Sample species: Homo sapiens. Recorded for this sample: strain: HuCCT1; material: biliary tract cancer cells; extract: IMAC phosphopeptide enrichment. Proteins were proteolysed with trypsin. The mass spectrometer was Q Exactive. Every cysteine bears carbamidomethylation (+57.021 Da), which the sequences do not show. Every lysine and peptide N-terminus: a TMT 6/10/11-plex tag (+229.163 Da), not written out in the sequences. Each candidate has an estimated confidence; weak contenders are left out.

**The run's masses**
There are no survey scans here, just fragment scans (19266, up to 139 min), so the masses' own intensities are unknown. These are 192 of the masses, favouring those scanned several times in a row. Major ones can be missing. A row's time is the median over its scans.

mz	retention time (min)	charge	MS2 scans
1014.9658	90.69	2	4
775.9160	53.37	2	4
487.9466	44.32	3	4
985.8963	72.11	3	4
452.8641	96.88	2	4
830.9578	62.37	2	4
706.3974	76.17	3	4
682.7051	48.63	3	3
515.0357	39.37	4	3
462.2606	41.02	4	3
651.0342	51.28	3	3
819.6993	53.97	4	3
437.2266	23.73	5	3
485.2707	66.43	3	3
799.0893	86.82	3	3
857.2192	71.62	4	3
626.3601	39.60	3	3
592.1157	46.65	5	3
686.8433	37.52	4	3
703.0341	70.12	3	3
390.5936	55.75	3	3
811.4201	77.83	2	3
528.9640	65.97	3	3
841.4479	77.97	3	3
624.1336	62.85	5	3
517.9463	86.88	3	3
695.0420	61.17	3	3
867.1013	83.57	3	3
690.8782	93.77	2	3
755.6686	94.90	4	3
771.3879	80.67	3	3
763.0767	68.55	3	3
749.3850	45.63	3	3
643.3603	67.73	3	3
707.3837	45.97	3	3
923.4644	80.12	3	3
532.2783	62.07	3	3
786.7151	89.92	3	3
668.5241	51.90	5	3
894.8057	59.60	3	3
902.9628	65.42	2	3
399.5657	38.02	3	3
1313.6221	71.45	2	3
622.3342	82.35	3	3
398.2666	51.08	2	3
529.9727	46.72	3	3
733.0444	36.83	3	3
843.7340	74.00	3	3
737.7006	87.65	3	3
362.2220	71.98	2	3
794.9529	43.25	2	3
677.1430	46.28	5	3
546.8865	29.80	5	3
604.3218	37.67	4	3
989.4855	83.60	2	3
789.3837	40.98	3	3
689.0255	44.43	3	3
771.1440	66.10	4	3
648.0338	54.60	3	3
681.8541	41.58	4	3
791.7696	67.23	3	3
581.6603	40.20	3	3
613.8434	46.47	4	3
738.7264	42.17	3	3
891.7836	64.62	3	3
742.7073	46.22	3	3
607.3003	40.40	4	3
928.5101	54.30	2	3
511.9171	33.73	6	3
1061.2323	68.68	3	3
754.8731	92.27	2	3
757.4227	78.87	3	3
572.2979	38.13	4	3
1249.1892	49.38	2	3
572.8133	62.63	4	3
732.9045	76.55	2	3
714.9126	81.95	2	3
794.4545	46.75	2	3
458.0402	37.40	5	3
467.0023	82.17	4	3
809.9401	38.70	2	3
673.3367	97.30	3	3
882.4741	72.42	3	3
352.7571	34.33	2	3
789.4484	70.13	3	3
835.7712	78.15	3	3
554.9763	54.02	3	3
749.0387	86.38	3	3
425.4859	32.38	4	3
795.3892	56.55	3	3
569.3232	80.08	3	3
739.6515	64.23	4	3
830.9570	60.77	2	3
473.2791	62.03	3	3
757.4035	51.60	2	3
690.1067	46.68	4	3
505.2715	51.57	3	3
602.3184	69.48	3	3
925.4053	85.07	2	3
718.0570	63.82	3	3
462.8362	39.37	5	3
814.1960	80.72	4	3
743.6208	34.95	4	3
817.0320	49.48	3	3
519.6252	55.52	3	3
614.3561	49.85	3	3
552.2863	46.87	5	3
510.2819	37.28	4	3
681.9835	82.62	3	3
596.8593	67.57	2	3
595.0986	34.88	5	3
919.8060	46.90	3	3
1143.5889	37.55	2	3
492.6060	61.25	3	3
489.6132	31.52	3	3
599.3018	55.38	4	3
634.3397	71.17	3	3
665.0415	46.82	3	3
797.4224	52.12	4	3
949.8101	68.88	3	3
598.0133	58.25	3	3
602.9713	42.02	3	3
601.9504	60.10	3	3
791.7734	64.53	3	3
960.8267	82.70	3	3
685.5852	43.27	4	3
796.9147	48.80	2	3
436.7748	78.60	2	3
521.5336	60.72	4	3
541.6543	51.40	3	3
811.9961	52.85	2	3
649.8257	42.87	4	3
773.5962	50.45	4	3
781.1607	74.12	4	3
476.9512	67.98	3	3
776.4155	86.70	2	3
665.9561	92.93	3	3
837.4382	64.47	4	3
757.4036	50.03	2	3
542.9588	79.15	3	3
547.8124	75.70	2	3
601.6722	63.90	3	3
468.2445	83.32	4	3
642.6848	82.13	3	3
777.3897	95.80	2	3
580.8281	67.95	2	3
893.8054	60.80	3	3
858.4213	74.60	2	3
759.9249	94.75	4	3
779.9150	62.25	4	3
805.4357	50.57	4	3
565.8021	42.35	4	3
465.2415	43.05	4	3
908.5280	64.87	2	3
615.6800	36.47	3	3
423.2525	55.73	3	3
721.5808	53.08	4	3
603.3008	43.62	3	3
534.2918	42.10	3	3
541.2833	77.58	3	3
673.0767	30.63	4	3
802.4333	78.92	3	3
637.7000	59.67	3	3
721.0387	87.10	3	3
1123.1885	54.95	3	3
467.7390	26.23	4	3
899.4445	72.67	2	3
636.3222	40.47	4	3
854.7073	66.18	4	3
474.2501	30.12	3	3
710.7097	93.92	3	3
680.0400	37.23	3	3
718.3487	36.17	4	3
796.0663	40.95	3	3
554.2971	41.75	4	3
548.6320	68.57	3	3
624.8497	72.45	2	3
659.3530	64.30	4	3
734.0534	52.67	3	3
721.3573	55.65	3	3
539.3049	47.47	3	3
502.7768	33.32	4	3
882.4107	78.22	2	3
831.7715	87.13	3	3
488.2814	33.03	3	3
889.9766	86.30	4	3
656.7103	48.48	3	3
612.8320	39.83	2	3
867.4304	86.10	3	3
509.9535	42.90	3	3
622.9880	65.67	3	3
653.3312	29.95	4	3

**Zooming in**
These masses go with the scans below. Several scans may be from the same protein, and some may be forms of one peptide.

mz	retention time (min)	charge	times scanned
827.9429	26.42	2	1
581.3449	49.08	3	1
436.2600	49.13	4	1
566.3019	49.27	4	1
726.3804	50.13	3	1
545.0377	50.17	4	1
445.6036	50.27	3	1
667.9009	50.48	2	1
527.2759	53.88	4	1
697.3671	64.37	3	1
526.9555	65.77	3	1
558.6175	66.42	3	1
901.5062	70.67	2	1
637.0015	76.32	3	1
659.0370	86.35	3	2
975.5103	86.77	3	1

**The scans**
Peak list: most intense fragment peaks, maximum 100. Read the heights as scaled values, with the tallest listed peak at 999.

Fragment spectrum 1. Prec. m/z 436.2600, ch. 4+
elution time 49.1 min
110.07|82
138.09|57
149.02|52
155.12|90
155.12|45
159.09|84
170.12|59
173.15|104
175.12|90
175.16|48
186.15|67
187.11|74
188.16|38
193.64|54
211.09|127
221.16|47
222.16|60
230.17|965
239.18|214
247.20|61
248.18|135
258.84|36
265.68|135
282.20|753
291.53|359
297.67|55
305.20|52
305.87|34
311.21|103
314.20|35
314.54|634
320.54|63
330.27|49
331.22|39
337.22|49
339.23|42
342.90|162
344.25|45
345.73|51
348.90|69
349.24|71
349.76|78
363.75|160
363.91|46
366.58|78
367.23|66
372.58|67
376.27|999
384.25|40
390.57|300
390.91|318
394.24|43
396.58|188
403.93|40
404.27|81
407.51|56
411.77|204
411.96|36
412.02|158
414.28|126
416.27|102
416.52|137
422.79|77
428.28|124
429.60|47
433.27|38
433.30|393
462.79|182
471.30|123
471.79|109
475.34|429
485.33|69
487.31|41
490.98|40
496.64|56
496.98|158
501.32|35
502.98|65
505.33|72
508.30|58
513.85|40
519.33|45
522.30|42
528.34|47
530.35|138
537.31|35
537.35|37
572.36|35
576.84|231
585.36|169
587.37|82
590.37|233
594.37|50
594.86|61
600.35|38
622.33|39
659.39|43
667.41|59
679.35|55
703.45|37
Assignments: y1 376.27; y2 475.34; y3 590.37; y4 703.45; b1++ 193.64; b3+++ 291.53; y3-H2O 572.36; b2-NH3++ 363.75; b3-NH3++ 428.28; b4-H3PO4++ 471.30; b6-H3PO4++ 585.36; p-H3PO4++++ 411.77; tag ion 230.17; p-H3PO4++++ iso1 412.02
Call: RKES(+79.97)IDVK [near certain, 99%]
Protein: High affinity cAMP-specific and IBMX-insensitive 3',5'-cyclic phosphodiesterase 8B (PDE8B, O95263)

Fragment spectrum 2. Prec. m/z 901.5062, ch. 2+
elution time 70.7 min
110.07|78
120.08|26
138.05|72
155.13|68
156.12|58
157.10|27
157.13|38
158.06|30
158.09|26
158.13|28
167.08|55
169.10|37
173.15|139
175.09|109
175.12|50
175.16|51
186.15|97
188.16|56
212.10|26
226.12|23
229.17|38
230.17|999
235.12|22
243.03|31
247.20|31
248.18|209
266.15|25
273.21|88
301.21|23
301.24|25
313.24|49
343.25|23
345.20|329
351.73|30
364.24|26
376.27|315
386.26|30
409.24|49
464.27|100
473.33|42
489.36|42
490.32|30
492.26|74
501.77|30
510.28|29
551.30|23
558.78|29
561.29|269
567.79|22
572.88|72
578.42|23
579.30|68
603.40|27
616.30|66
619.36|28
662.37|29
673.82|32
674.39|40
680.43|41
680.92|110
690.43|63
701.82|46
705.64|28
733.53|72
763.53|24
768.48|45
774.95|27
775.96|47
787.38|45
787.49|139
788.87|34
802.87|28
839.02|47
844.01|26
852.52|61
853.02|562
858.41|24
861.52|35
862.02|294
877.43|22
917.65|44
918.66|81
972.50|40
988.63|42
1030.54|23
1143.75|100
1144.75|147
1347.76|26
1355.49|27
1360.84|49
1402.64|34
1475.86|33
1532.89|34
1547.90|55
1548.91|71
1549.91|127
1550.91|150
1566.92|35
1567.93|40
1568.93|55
Assignments: y1 376.27; y2 733.53; y4 917.65; y6 1143.75; b1 345.20; b2 492.26; y8-H3PO4++ 680.43; b3-H3PO4 561.29; b5-H3PO4 787.38; b6-H3PO4 858.41; a2 464.27; p-H3PO4++ 852.52; immonium F 120.08; tag ion 230.17
Call: DFS(+79.97)PEALKK [near certain, 99%]
Protein: Eukaryotic translation initiation factor 3 subunit H (EIF3H, O15372)

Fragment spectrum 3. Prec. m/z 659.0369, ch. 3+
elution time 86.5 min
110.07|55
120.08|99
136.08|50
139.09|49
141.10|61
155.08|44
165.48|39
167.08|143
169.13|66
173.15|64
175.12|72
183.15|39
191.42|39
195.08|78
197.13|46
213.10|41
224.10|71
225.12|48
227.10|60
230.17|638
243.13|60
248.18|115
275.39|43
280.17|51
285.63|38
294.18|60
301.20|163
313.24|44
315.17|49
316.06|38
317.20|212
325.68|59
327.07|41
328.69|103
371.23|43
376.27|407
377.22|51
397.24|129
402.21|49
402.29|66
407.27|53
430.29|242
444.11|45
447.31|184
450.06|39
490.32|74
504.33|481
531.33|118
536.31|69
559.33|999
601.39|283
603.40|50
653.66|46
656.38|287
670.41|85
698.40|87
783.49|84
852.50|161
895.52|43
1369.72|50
Assignments: y1 376.27; y2 447.31; y3 504.33; y4 601.39; y4++ 301.20; b1 317.20; b2 430.29; b3 559.33; b4 656.38; b6 852.50; y5-H3PO4 670.41; y6-H3PO4 783.49; a2 402.29; a3 531.33; int(PG) 155.08; int(PV-CO) 169.13; int(PV) 197.13; int(LE-H2O) 225.12; int(EP) 227.10; int(LE) 243.13; int(PPV) 294.18; int(PPVL) 407.27; int(PPVLE) 536.31; tag ion 230.17
Call: SLEPPVLELS(+79.97)PGAK [near certain, 99%]
Protein: Lysine-specific demethylase 5A (KDM5A, P29375)

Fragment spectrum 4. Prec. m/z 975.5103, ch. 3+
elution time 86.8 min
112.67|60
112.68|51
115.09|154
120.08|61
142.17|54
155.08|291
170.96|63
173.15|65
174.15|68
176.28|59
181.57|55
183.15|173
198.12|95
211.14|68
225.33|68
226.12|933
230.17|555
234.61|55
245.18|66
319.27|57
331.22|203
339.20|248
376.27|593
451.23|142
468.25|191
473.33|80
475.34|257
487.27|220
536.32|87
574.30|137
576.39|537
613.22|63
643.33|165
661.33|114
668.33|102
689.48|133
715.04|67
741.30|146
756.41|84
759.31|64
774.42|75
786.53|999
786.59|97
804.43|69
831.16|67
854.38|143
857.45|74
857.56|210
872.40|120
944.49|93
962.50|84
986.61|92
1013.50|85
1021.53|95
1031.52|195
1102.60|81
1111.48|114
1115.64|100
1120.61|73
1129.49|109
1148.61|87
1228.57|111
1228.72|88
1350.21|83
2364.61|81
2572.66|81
Assignments: y1 376.27; y2 475.34; y3 576.39; y4 689.48; y5 786.53; y6 857.56; y7 986.61; y8 1115.64; y9 1228.72; b1 331.22; b5 759.31; b6 872.40; b3-H3PO4 487.27; b4-H3PO4 574.30; b5-H3PO4 661.33; b5-H2O 741.30; b6-H3PO4 774.42; b6-H2O 854.38; b8-H3PO4 962.50; b9-H2O 1129.49; b10-H3PO4 1148.61; b10-H2O 1228.57; int(PG) 155.08; int(PL-CO) 183.15; int(PQ-CO) 198.12; int(PL) 211.14; int(PQ) 226.12; int(PQL) 339.20; int(PGAPQ) 451.23; int(PQLE) 468.25; int(PQLEEA) 668.33; tag ion 230.17
Call: TSS(+79.97)SSLTSSVPGAPQLEEAPLTVK [toss-up, 50%]; TS(+79.97)SSSLTSSVPGAPQLEEAPLTVK [long shot, 35%]; TSSS(+79.97)SLTSSVPGAPQLEEAPLTVK [long shot, 10%]
Protein: Segment polarity protein dishevelled homolog DVL-1 (DVL1, O14640)

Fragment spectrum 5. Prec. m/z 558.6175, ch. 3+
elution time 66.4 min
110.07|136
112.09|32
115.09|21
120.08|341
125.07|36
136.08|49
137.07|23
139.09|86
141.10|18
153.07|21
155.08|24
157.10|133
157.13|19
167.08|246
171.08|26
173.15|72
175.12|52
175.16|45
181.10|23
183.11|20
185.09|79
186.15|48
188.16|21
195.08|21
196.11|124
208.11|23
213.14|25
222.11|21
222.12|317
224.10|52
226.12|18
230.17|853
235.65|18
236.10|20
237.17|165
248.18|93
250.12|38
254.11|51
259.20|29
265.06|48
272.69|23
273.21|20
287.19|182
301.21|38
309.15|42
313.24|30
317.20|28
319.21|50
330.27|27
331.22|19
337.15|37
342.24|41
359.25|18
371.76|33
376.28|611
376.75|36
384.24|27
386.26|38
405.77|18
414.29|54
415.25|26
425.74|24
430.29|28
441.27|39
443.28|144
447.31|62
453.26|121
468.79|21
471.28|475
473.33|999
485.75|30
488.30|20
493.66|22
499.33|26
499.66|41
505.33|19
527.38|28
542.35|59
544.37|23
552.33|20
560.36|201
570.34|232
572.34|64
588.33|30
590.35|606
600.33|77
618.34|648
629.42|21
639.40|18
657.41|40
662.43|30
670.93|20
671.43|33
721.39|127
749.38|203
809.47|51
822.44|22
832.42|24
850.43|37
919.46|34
Assignments: y1 376.28; y2 473.33; y2++ 237.17; y3 560.36; y4 657.41; b1 287.19; b2 384.24; b3 471.28; b4 618.34; b5 749.38; b6 850.43; y1-NH3 359.25; y3-H2O 542.35; y4-H2O 639.40; b3-H2O 453.26; b4-H2O 600.33; b6-H2O 832.42; b7-H3PO4 919.46; a1 259.20; a3 443.28; a4 590.35; a5 721.39; a6 822.44; int(PS-CO) 157.10; int(PS-H2O) 167.08; int(PS) 185.09; int(S(+79.97)P) 265.06; immonium F 120.08; tag ion 230.17
Call: GPSFMTS(+79.97)PSPK [near certain, 98%]
Protein: Claspin (CLSPN, Q9HAW4)

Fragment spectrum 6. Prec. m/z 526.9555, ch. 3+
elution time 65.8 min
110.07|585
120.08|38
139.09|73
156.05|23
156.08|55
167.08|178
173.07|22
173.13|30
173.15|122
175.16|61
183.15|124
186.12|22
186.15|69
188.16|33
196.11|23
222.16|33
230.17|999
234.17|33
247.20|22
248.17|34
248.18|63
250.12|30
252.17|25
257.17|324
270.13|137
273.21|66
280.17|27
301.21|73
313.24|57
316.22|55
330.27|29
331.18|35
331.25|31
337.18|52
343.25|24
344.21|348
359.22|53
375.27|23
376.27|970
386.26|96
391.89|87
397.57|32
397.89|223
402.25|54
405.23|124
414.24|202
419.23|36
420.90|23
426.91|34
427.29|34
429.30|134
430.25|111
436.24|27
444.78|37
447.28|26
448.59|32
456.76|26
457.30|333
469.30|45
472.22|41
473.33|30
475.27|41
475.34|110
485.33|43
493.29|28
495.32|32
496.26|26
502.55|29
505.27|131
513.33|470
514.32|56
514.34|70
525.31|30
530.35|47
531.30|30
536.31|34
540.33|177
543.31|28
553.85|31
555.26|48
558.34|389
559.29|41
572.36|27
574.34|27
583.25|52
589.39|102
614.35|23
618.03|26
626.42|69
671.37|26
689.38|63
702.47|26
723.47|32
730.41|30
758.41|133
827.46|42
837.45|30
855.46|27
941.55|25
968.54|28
Assignments: y1 376.27; y2 513.33; y2++ 257.17; y3 626.42; y4 723.47; b1 344.21; b2 457.30; b3 558.34; b4 689.38; y2-H2O 495.32; b3-H2O 540.33; b4-H2O 671.37; b5-H3PO4 758.41; b6-H3PO4 855.46; b7-H3PO4 968.54; a1 316.22; a2 429.30; a3 530.35; immonium H 110.07; tag ion 230.17
Call: NLTMS(+79.97)PLHK [near certain, 99%]
Protein: Histone-lysine N-methyltransferase 2D (KMT2D, O14686)

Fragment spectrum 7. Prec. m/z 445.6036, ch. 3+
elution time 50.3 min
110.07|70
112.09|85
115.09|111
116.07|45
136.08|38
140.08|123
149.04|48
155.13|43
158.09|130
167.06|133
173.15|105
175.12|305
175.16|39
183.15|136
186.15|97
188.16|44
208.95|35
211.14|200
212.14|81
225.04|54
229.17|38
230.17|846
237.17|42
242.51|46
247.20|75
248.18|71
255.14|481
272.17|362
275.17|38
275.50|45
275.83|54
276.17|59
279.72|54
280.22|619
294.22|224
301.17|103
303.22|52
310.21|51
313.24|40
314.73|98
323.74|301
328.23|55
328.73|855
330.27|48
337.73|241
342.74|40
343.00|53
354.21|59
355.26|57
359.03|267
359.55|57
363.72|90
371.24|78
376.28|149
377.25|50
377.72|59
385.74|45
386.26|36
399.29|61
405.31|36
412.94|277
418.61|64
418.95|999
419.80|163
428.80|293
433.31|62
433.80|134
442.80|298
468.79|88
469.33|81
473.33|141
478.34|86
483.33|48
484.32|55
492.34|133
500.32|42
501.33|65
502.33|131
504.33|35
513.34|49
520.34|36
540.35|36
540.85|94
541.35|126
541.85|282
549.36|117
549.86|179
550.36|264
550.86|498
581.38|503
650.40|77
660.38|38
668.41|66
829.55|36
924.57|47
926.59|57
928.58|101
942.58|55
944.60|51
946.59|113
Assignments: y1 175.12; y2 272.17; y3 371.24; y4 484.32; y5 581.38; b1++ 294.22; b2++ 377.72; y1-NH3 158.09; y2-NH3 255.14; y3-NH3 354.21; y6-H3PO4 650.40; b2-H3PO4++ 328.73; b3-H3PO4++ 377.25; b4-H3PO4++ 433.80; b5-H3PO4++ 483.33; p-H3PO4+++ 412.94; int(PLV) 310.21; immonium R-NH3 112.09; tag ion 230.17
Call: KS(+79.97)PLVPR [near certain, 99%]
Protein: Lysine-specific demethylase 5A (KDM5A, P29375)

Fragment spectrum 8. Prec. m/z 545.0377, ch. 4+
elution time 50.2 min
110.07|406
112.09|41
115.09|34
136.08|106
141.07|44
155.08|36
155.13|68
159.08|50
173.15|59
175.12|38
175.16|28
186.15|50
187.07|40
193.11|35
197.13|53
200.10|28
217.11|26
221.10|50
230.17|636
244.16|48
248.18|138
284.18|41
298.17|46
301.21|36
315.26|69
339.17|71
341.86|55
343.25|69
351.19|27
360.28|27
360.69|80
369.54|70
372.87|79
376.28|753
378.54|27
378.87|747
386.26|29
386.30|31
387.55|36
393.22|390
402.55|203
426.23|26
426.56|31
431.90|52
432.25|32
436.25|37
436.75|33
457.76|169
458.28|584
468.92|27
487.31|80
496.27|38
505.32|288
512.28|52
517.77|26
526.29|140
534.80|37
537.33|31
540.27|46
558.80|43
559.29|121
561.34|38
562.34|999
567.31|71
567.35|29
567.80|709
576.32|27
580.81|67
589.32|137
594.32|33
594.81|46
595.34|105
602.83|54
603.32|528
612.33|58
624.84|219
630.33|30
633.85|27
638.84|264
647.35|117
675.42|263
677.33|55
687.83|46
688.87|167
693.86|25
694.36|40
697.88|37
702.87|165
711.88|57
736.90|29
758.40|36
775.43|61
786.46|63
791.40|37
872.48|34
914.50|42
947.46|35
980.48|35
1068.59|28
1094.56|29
Assignments: y1 376.28; y2 505.32; y3 562.34; y4 675.42; b1 343.25; b2 458.28; b3 595.34; b3++ 298.17; b4 758.40; b5 914.50; b5++ 457.76; b6++ 526.29; b6+++ 351.19; b9++ 687.83; y2-H2O 487.31; y2-H2O++ 244.16; y5-NH3 786.46; b6-NH3++ 517.77; b7-H3PO4++ 567.80; b8-H3PO4++ 603.32; b9-H3PO4++ 638.84; b10-H3PO4++ 702.87; a1 315.26; a3 567.35; int(GE-CO) 159.08; int(GE) 187.07; int(AQ) 200.10; immonium H 110.07; immonium R-NH3 112.09; immonium Y 136.08; tag ion 230.17
Call: IDHYRHT(+79.97)AAQLGEK [near certain, 99%]
Protein: Solute carrier family 12 member 2 (SLC12A2, P55011)

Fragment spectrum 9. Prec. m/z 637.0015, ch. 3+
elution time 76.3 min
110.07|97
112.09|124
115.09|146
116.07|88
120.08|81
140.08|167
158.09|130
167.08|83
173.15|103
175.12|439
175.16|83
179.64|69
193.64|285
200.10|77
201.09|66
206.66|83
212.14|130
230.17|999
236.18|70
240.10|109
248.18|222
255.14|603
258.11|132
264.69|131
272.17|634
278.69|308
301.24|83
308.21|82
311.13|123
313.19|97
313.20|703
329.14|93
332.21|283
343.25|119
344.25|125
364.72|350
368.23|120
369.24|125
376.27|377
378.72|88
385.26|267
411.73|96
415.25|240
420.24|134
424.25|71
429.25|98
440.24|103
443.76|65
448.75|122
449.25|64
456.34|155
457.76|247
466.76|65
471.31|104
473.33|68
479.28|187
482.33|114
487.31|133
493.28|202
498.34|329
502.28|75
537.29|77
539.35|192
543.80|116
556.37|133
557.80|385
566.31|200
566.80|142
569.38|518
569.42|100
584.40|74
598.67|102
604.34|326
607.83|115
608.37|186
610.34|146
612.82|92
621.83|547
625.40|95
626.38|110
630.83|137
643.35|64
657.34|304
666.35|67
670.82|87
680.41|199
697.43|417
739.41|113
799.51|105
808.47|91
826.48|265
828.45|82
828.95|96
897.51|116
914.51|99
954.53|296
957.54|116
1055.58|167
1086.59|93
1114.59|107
Assignments: y1 175.12; y2 272.17; y3 385.26; y4 498.34; y5 569.38; y6 697.43; y7 826.48; y8 897.51; y9 954.53; y10 1055.58; b1++ 193.64; b3++ 278.69; b10++ 670.82; y1-NH3 158.09; y2-NH3 255.14; y3-NH3 368.23; y6-NH3 680.41; y7-H2O 808.47; b2-NH3 482.33; b3-NH3 539.35; b4-H3PO4 625.40; b4-H3PO4++ 313.20; b5-H3PO4++ 378.72; b6-H3PO4++ 429.25; b7-H3PO4 914.51; b7-H3PO4++ 457.76; b8-H3PO4++ 493.28; b9-H3PO4 1114.59; b9-H3PO4++ 557.80; b10-H3PO4++ 621.83; b11-H3PO4++ 657.34; p-H3PO4+++ 604.34; int(QA) 200.10; int(AE) 201.09; int(EQ-H2O) 240.10; int(EQ) 258.11; int(AEQ-H2O) 311.13; int(QAL) 313.19; int(AEQ) 329.14; immonium R-NH3 112.09; tag ion 230.17
Call: RIGS(+79.97)MTGAEQALLPR [near certain, 99%]
Protein: Anion exchange protein 2 (SLC4A2, P04920)

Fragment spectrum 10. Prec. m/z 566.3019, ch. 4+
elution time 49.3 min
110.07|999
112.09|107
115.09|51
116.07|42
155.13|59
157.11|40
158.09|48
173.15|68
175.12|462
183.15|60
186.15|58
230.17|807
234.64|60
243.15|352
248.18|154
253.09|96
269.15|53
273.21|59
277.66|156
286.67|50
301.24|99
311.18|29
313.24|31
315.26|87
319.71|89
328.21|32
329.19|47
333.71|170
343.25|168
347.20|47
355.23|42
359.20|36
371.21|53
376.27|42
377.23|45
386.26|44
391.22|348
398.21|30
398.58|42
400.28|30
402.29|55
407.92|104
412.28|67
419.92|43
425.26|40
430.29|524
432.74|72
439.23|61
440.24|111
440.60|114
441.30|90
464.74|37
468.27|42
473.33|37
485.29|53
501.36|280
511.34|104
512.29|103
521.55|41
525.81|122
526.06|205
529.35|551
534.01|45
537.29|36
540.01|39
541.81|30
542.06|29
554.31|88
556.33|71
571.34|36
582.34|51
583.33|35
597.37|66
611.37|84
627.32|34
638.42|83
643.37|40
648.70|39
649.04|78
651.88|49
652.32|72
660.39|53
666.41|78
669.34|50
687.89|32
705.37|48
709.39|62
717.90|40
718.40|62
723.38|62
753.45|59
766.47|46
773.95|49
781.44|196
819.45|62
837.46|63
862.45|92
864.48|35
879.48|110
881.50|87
Assignments: y1 175.12; y4 485.29; y4++ 243.15; b1 343.25; b2 430.29; b3 529.35; b4 666.41; b4++ 333.71; b5 781.44; b5++ 391.22; b6++ 464.74; b7++ 643.37; y1-H2O 157.11; y1-NH3 158.09; y3-NH3 371.21; y4-NH3 468.27; y4-NH3++ 234.64; y5-H3PO4 554.31; y5-H3PO4++ 277.66; y6-H3PO4 669.34; y8-H3PO4 879.48; y8-H3PO4++ 440.24; b2-H2O 412.28; b3-H2O 511.34; b6-CH4SO 864.48; a1 315.26; a2 402.29; a3 501.36; a4 638.42; a5 753.45; p-H3PO4++++ 541.81; int(HD) 253.09; int(PGR) 311.18; immonium H 110.07; immonium R-NH3 112.09; tag ion 230.17; p-H3PO4++++ iso1 542.06
Call: LSVHDM(+15.99)KPLDS(+79.97)PGRR [near certain, 99%]
Protein: Thyroid receptor-interacting protein 11 (TRIP11, Q15643)

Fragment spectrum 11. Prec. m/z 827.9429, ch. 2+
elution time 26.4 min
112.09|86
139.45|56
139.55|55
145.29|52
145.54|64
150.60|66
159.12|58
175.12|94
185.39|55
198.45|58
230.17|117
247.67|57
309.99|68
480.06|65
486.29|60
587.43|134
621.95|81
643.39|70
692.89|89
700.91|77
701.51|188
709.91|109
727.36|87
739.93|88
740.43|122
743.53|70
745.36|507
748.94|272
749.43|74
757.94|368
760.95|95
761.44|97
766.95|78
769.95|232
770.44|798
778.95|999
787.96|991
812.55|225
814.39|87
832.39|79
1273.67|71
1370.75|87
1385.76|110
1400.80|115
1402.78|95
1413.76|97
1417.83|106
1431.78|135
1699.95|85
Assignments: y1 175.12; y9 745.36; b1 587.43; b2 743.53; y9-H2O 727.36; y10-H3PO4 814.39; b3-H3PO4 812.55; p-H3PO4++ 778.95; immonium R-NH3 112.09; tag ion 230.17
Call: KRS(+79.97)PGGSGGASR [very likely, 90%]
Protein: Endoplasmic reticulum metallopeptidase 1 (ERMP1, Q7Z2K6)

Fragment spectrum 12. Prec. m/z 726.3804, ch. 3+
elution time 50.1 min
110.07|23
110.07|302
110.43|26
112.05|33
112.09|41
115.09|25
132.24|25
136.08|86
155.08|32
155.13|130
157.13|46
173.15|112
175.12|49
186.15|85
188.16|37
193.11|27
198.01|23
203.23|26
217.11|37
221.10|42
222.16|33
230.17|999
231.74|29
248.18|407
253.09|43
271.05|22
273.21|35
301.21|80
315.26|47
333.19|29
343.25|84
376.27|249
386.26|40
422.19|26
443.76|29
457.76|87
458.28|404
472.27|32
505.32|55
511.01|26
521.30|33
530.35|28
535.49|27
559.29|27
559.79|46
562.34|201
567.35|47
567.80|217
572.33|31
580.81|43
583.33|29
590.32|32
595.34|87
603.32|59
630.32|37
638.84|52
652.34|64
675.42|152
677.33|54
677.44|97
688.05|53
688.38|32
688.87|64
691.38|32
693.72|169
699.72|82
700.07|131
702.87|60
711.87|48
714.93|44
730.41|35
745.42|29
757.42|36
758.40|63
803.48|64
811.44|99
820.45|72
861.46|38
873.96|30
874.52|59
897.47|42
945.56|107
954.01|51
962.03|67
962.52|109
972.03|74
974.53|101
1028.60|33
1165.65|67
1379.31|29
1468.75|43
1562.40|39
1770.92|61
Same neutral mass as scan 8, at another charge and at about the same time. The peaks in common include that scan's b2, b3, b4, b5++, y1, y2, y3 and y4.
Assignments: y1 376.27; y2 505.32; y3 562.34; y4 675.42; y5 803.48; y6 874.52; y7 945.56; b1 343.25; b2 458.28; b3 595.34; b4 758.40; b5++ 457.76; y8-H3PO4 1028.60; y9-H3PO4 1165.65; y9-H3PO4++ 583.33; y12-H3PO4++ 811.44; b5-NH3 897.47; b7-H3PO4++ 567.80; b8-H3PO4++ 603.32; b9-H3PO4++ 638.84; b10-H3PO4++ 702.87; a1 315.26; a3 567.35; a4 730.41; p-H3PO4+++ 693.72; immonium H 110.07; immonium R-NH3 112.09; immonium Y 136.08; tag ion 230.17
Call: IDHYRHT(+79.97)AAQLGEK [near certain, 99%]
Protein: Solute carrier family 12 member 2 (SLC12A2, P55011)

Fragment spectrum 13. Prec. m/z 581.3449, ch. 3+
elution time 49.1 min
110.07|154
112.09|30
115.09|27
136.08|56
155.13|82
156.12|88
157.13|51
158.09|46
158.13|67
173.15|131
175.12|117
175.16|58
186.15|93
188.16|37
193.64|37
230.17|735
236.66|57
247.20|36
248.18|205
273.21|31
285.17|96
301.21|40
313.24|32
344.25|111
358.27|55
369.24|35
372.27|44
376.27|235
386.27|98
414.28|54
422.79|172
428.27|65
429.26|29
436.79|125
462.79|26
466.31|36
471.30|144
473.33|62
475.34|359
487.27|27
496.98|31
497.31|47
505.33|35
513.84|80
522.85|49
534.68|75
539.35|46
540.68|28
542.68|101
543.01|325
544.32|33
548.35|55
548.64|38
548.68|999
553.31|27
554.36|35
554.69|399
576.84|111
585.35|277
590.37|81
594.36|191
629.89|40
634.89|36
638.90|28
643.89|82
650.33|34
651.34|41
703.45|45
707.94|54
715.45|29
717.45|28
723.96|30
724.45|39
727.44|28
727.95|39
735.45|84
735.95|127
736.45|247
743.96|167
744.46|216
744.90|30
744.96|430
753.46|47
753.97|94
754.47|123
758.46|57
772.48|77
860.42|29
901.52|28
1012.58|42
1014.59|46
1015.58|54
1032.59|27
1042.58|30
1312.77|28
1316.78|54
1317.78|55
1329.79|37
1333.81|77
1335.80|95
Same neutral mass as scan 1, in a different charge state and at about the same time. The peaks in common include that scan's b1++, y1, y2, y3 and y4.
Assignments: y1 376.27; y2 475.34; y3 590.37; y4 703.45; b1 386.27; b1++ 193.64; b2++ 372.27; b3++ 436.79; y5-H3PO4 772.48; y6-H3PO4 901.52; y7-H3PO4++ 629.89; b3-NH3++ 428.27; b4-H3PO4++ 471.30; b6-H3PO4++ 585.35; b7-H3PO4++ 634.89; p-H3PO4+++ 548.68; immonium R-NH3 112.09; tag ion 230.17
Call: RKES(+79.97)IDVK [near certain, 99%]
Protein: High affinity cAMP-specific and IBMX-insensitive 3',5'-cyclic phosphodiesterase 8B (PDE8B, O95263)

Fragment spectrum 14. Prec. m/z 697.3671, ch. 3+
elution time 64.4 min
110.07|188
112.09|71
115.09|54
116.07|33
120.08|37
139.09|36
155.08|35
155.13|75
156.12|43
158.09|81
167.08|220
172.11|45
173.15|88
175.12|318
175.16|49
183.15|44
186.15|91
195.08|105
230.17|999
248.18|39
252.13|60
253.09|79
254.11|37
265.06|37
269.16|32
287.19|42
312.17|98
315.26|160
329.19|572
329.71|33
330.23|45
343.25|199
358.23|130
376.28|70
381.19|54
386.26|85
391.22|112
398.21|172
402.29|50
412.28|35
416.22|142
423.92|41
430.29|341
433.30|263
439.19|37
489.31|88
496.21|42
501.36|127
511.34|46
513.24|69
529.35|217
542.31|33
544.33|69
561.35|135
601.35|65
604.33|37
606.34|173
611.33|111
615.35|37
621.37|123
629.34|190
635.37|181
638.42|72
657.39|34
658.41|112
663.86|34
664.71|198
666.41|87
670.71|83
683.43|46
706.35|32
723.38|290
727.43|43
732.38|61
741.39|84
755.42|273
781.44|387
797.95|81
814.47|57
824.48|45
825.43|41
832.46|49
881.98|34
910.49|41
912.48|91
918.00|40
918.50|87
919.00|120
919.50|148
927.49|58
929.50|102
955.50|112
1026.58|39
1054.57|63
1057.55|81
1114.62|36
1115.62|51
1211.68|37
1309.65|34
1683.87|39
Against scan 10, the neutral mass is about 172.10 Da lighter. Recurring here: scan 10's b1, b2, b3, b4, b5, b5++ and y1.
Assignments: y1 175.12; y3 329.19; y9 1309.65; b1 343.25; b2 430.29; b3 529.35; b4 666.41; b5 781.44; b5++ 391.22; b6 912.48; b7++ 635.37; b10++ 797.95; y1-NH3 158.09; y3-NH3 312.17; y4-H3PO4 398.21; y5-H3PO4 513.24; y7-H3PO4 723.38; y9-H3PO4 1211.68; y9-H3PO4++ 606.34; y10-H3PO4++ 663.86; y11-H3PO4++ 732.38; y13-H3PO4++ 825.43; b2-H2O 412.28; b3-H2O 511.34; b11-H3PO4++ 832.46; a1 315.26; a2 402.29; a3 501.36; a4 638.42; p-H3PO4+++ 664.71; int(PG) 155.08; int(HD) 253.09; int(S(+79.97)P) 265.06; int(SVHD) 439.19; int(MK) 489.31; int(DMK) 604.33; int(HDMK) 741.39; immonium H 110.07; immonium R-NH3 112.09; tag ion 230.17
Call: LSVHDMKPLDS(+79.97)PGR [near certain, 99%]
Protein: Thyroid receptor-interacting protein 11 (TRIP11, Q15643)

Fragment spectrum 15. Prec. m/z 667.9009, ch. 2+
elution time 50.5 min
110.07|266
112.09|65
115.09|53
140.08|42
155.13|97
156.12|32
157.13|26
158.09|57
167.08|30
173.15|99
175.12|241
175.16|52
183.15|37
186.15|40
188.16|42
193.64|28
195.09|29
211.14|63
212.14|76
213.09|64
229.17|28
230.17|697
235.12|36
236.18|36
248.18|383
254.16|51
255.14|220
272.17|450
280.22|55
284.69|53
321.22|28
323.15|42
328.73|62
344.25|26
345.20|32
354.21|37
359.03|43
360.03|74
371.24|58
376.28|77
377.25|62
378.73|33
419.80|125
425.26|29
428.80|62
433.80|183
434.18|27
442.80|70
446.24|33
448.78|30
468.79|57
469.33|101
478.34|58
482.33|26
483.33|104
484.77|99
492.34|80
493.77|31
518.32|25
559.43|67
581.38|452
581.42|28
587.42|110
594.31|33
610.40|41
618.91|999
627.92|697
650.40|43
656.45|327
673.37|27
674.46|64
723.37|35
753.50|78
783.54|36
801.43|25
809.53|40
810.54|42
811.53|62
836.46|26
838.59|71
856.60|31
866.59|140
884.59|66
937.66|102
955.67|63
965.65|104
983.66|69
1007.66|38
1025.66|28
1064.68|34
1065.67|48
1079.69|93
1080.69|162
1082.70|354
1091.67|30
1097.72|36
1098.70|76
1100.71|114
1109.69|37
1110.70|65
Same neutral mass as scan 7, in a different charge state and at about the same time. Shared peaks include that scan's y1, y2, y3 and y5.
Assignments: y1 175.12; y2 272.17; y3 371.24; y5 581.38; b1 587.42; y1-NH3 158.09; y2-H2O 254.16; y2-NH3 255.14; y3-NH3 354.21; y6-H3PO4 650.40; b2-H3PO4 656.45; b3-H3PO4 753.50; b4-H3PO4 866.59; b4-H3PO4++ 433.80; b5-H3PO4 965.65; b5-H3PO4++ 483.33; a1 559.43; p-H3PO4++ 618.91; immonium R-NH3 112.09; tag ion 230.17
Call: KS(+79.97)PLVPR [near certain, 99%]
Protein: Lysine-specific demethylase 5A (KDM5A, P29375)

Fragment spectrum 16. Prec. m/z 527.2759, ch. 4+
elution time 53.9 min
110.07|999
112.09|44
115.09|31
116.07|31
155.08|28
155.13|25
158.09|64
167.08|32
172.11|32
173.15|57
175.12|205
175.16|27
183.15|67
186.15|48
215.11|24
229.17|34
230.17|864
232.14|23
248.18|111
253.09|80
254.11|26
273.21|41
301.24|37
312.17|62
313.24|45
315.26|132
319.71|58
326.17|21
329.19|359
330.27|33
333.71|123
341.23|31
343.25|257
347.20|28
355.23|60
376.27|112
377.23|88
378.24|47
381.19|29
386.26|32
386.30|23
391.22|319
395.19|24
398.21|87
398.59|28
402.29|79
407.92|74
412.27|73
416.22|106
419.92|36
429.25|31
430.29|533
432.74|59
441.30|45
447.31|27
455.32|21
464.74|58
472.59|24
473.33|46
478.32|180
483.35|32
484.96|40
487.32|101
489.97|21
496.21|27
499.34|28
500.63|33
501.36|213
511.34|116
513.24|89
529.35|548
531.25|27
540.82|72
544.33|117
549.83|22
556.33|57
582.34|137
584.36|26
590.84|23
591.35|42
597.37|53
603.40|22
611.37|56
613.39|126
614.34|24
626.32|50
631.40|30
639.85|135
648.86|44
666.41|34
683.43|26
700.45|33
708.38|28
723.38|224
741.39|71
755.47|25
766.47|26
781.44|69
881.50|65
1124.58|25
Relative to scan 14, this peptide measures about 16.00 Da heavier. Recurring here: scan 14's b1, b2, b3, b4, b5, b5++, y1 and y3.
Assignments: y1 175.12; y2 232.14; y3 329.19; b1 343.25; b2 430.29; b3 529.35; b4 666.41; b4++ 333.71; b5 781.44; b5++ 391.22; b6++ 464.74; b7+++ 429.25; y1-NH3 158.09; y2-NH3 215.11; y3-NH3 312.17; y4-H3PO4 398.21; y5-H3PO4 513.24; y6-H3PO4 626.32; y7-H3PO4 723.38; y8-H3PO4++ 540.82; y9-H3PO4++ 614.34; b2-H2O 412.27; b3-H2O 511.34; a1 315.26; a2 402.29; a3 501.36; int(PG) 155.08; int(HD) 253.09; int(PLD) 326.17; int(KP) 455.32; int(KPLD) 683.43; immonium H 110.07; immonium R-NH3 112.09; tag ion 230.17
Call: LSVHDM(+15.99)KPLDS(+79.97)PGR [near certain, 99%]
Protein: Thyroid receptor-interacting protein 11 (TRIP11, Q15643)

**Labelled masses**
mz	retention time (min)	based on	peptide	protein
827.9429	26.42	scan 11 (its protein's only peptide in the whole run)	KRS(+79.97)PGGSGGASR	ERMP1 (rests on one peptide)
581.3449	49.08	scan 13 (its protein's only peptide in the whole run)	RKES(+79.97)IDVK	PDE8B (rests on one peptide)
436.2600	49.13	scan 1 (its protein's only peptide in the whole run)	RKES(+79.97)IDVK	PDE8B (rests on one peptide)
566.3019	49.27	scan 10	LSVHDM(+15.99)KPLDS(+79.97)PGRR	TRIP11
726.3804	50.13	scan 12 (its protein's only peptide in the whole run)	IDHYRHT(+79.97)AAQLGEK	SLC12A2 (rests on one peptide)
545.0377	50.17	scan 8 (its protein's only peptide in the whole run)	IDHYRHT(+79.97)AAQLGEK	SLC12A2 (rests on one peptide)
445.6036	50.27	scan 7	KS(+79.97)PLVPR	KDM5A
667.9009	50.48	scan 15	KS(+79.97)PLVPR	KDM5A
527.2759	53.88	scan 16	LSVHDM(+15.99)KPLDS(+79.97)PGR	TRIP11
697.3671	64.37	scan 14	LSVHDMKPLDS(+79.97)PGR	TRIP11
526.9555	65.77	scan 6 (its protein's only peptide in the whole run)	NLTMS(+79.97)PLHK	KMT2D (rests on one peptide)
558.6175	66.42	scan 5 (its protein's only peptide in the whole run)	GPSFMTS(+79.97)PSPK	CLSPN (rests on one peptide)
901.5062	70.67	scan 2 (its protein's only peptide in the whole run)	DFS(+79.97)PEALKK	EIF3H (rests on one peptide)
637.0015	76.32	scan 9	RIGS(+79.97)MTGAEQALLPR	SLC4A2
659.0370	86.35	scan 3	SLEPPVLELS(+79.97)PGAK	KDM5A
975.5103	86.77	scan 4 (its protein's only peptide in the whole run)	TSS(+79.97)SSLTSSVPGAPQLEEAPLTVK (site uncertain)	DVL1 (rests on one peptide)

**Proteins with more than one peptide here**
- Scans 3, 7 and 15: 2 peptides of Lysine-specific demethylase 5A (KDM5A, P29375). These scans cover residues 1422-1442 of its 1690 residues.
- Scans 10, 14 and 16: 2 peptides of Thyroid receptor-interacting protein 11 (TRIP11, Q15643). These scans cover residues 1881-1895 of its 1979 residues.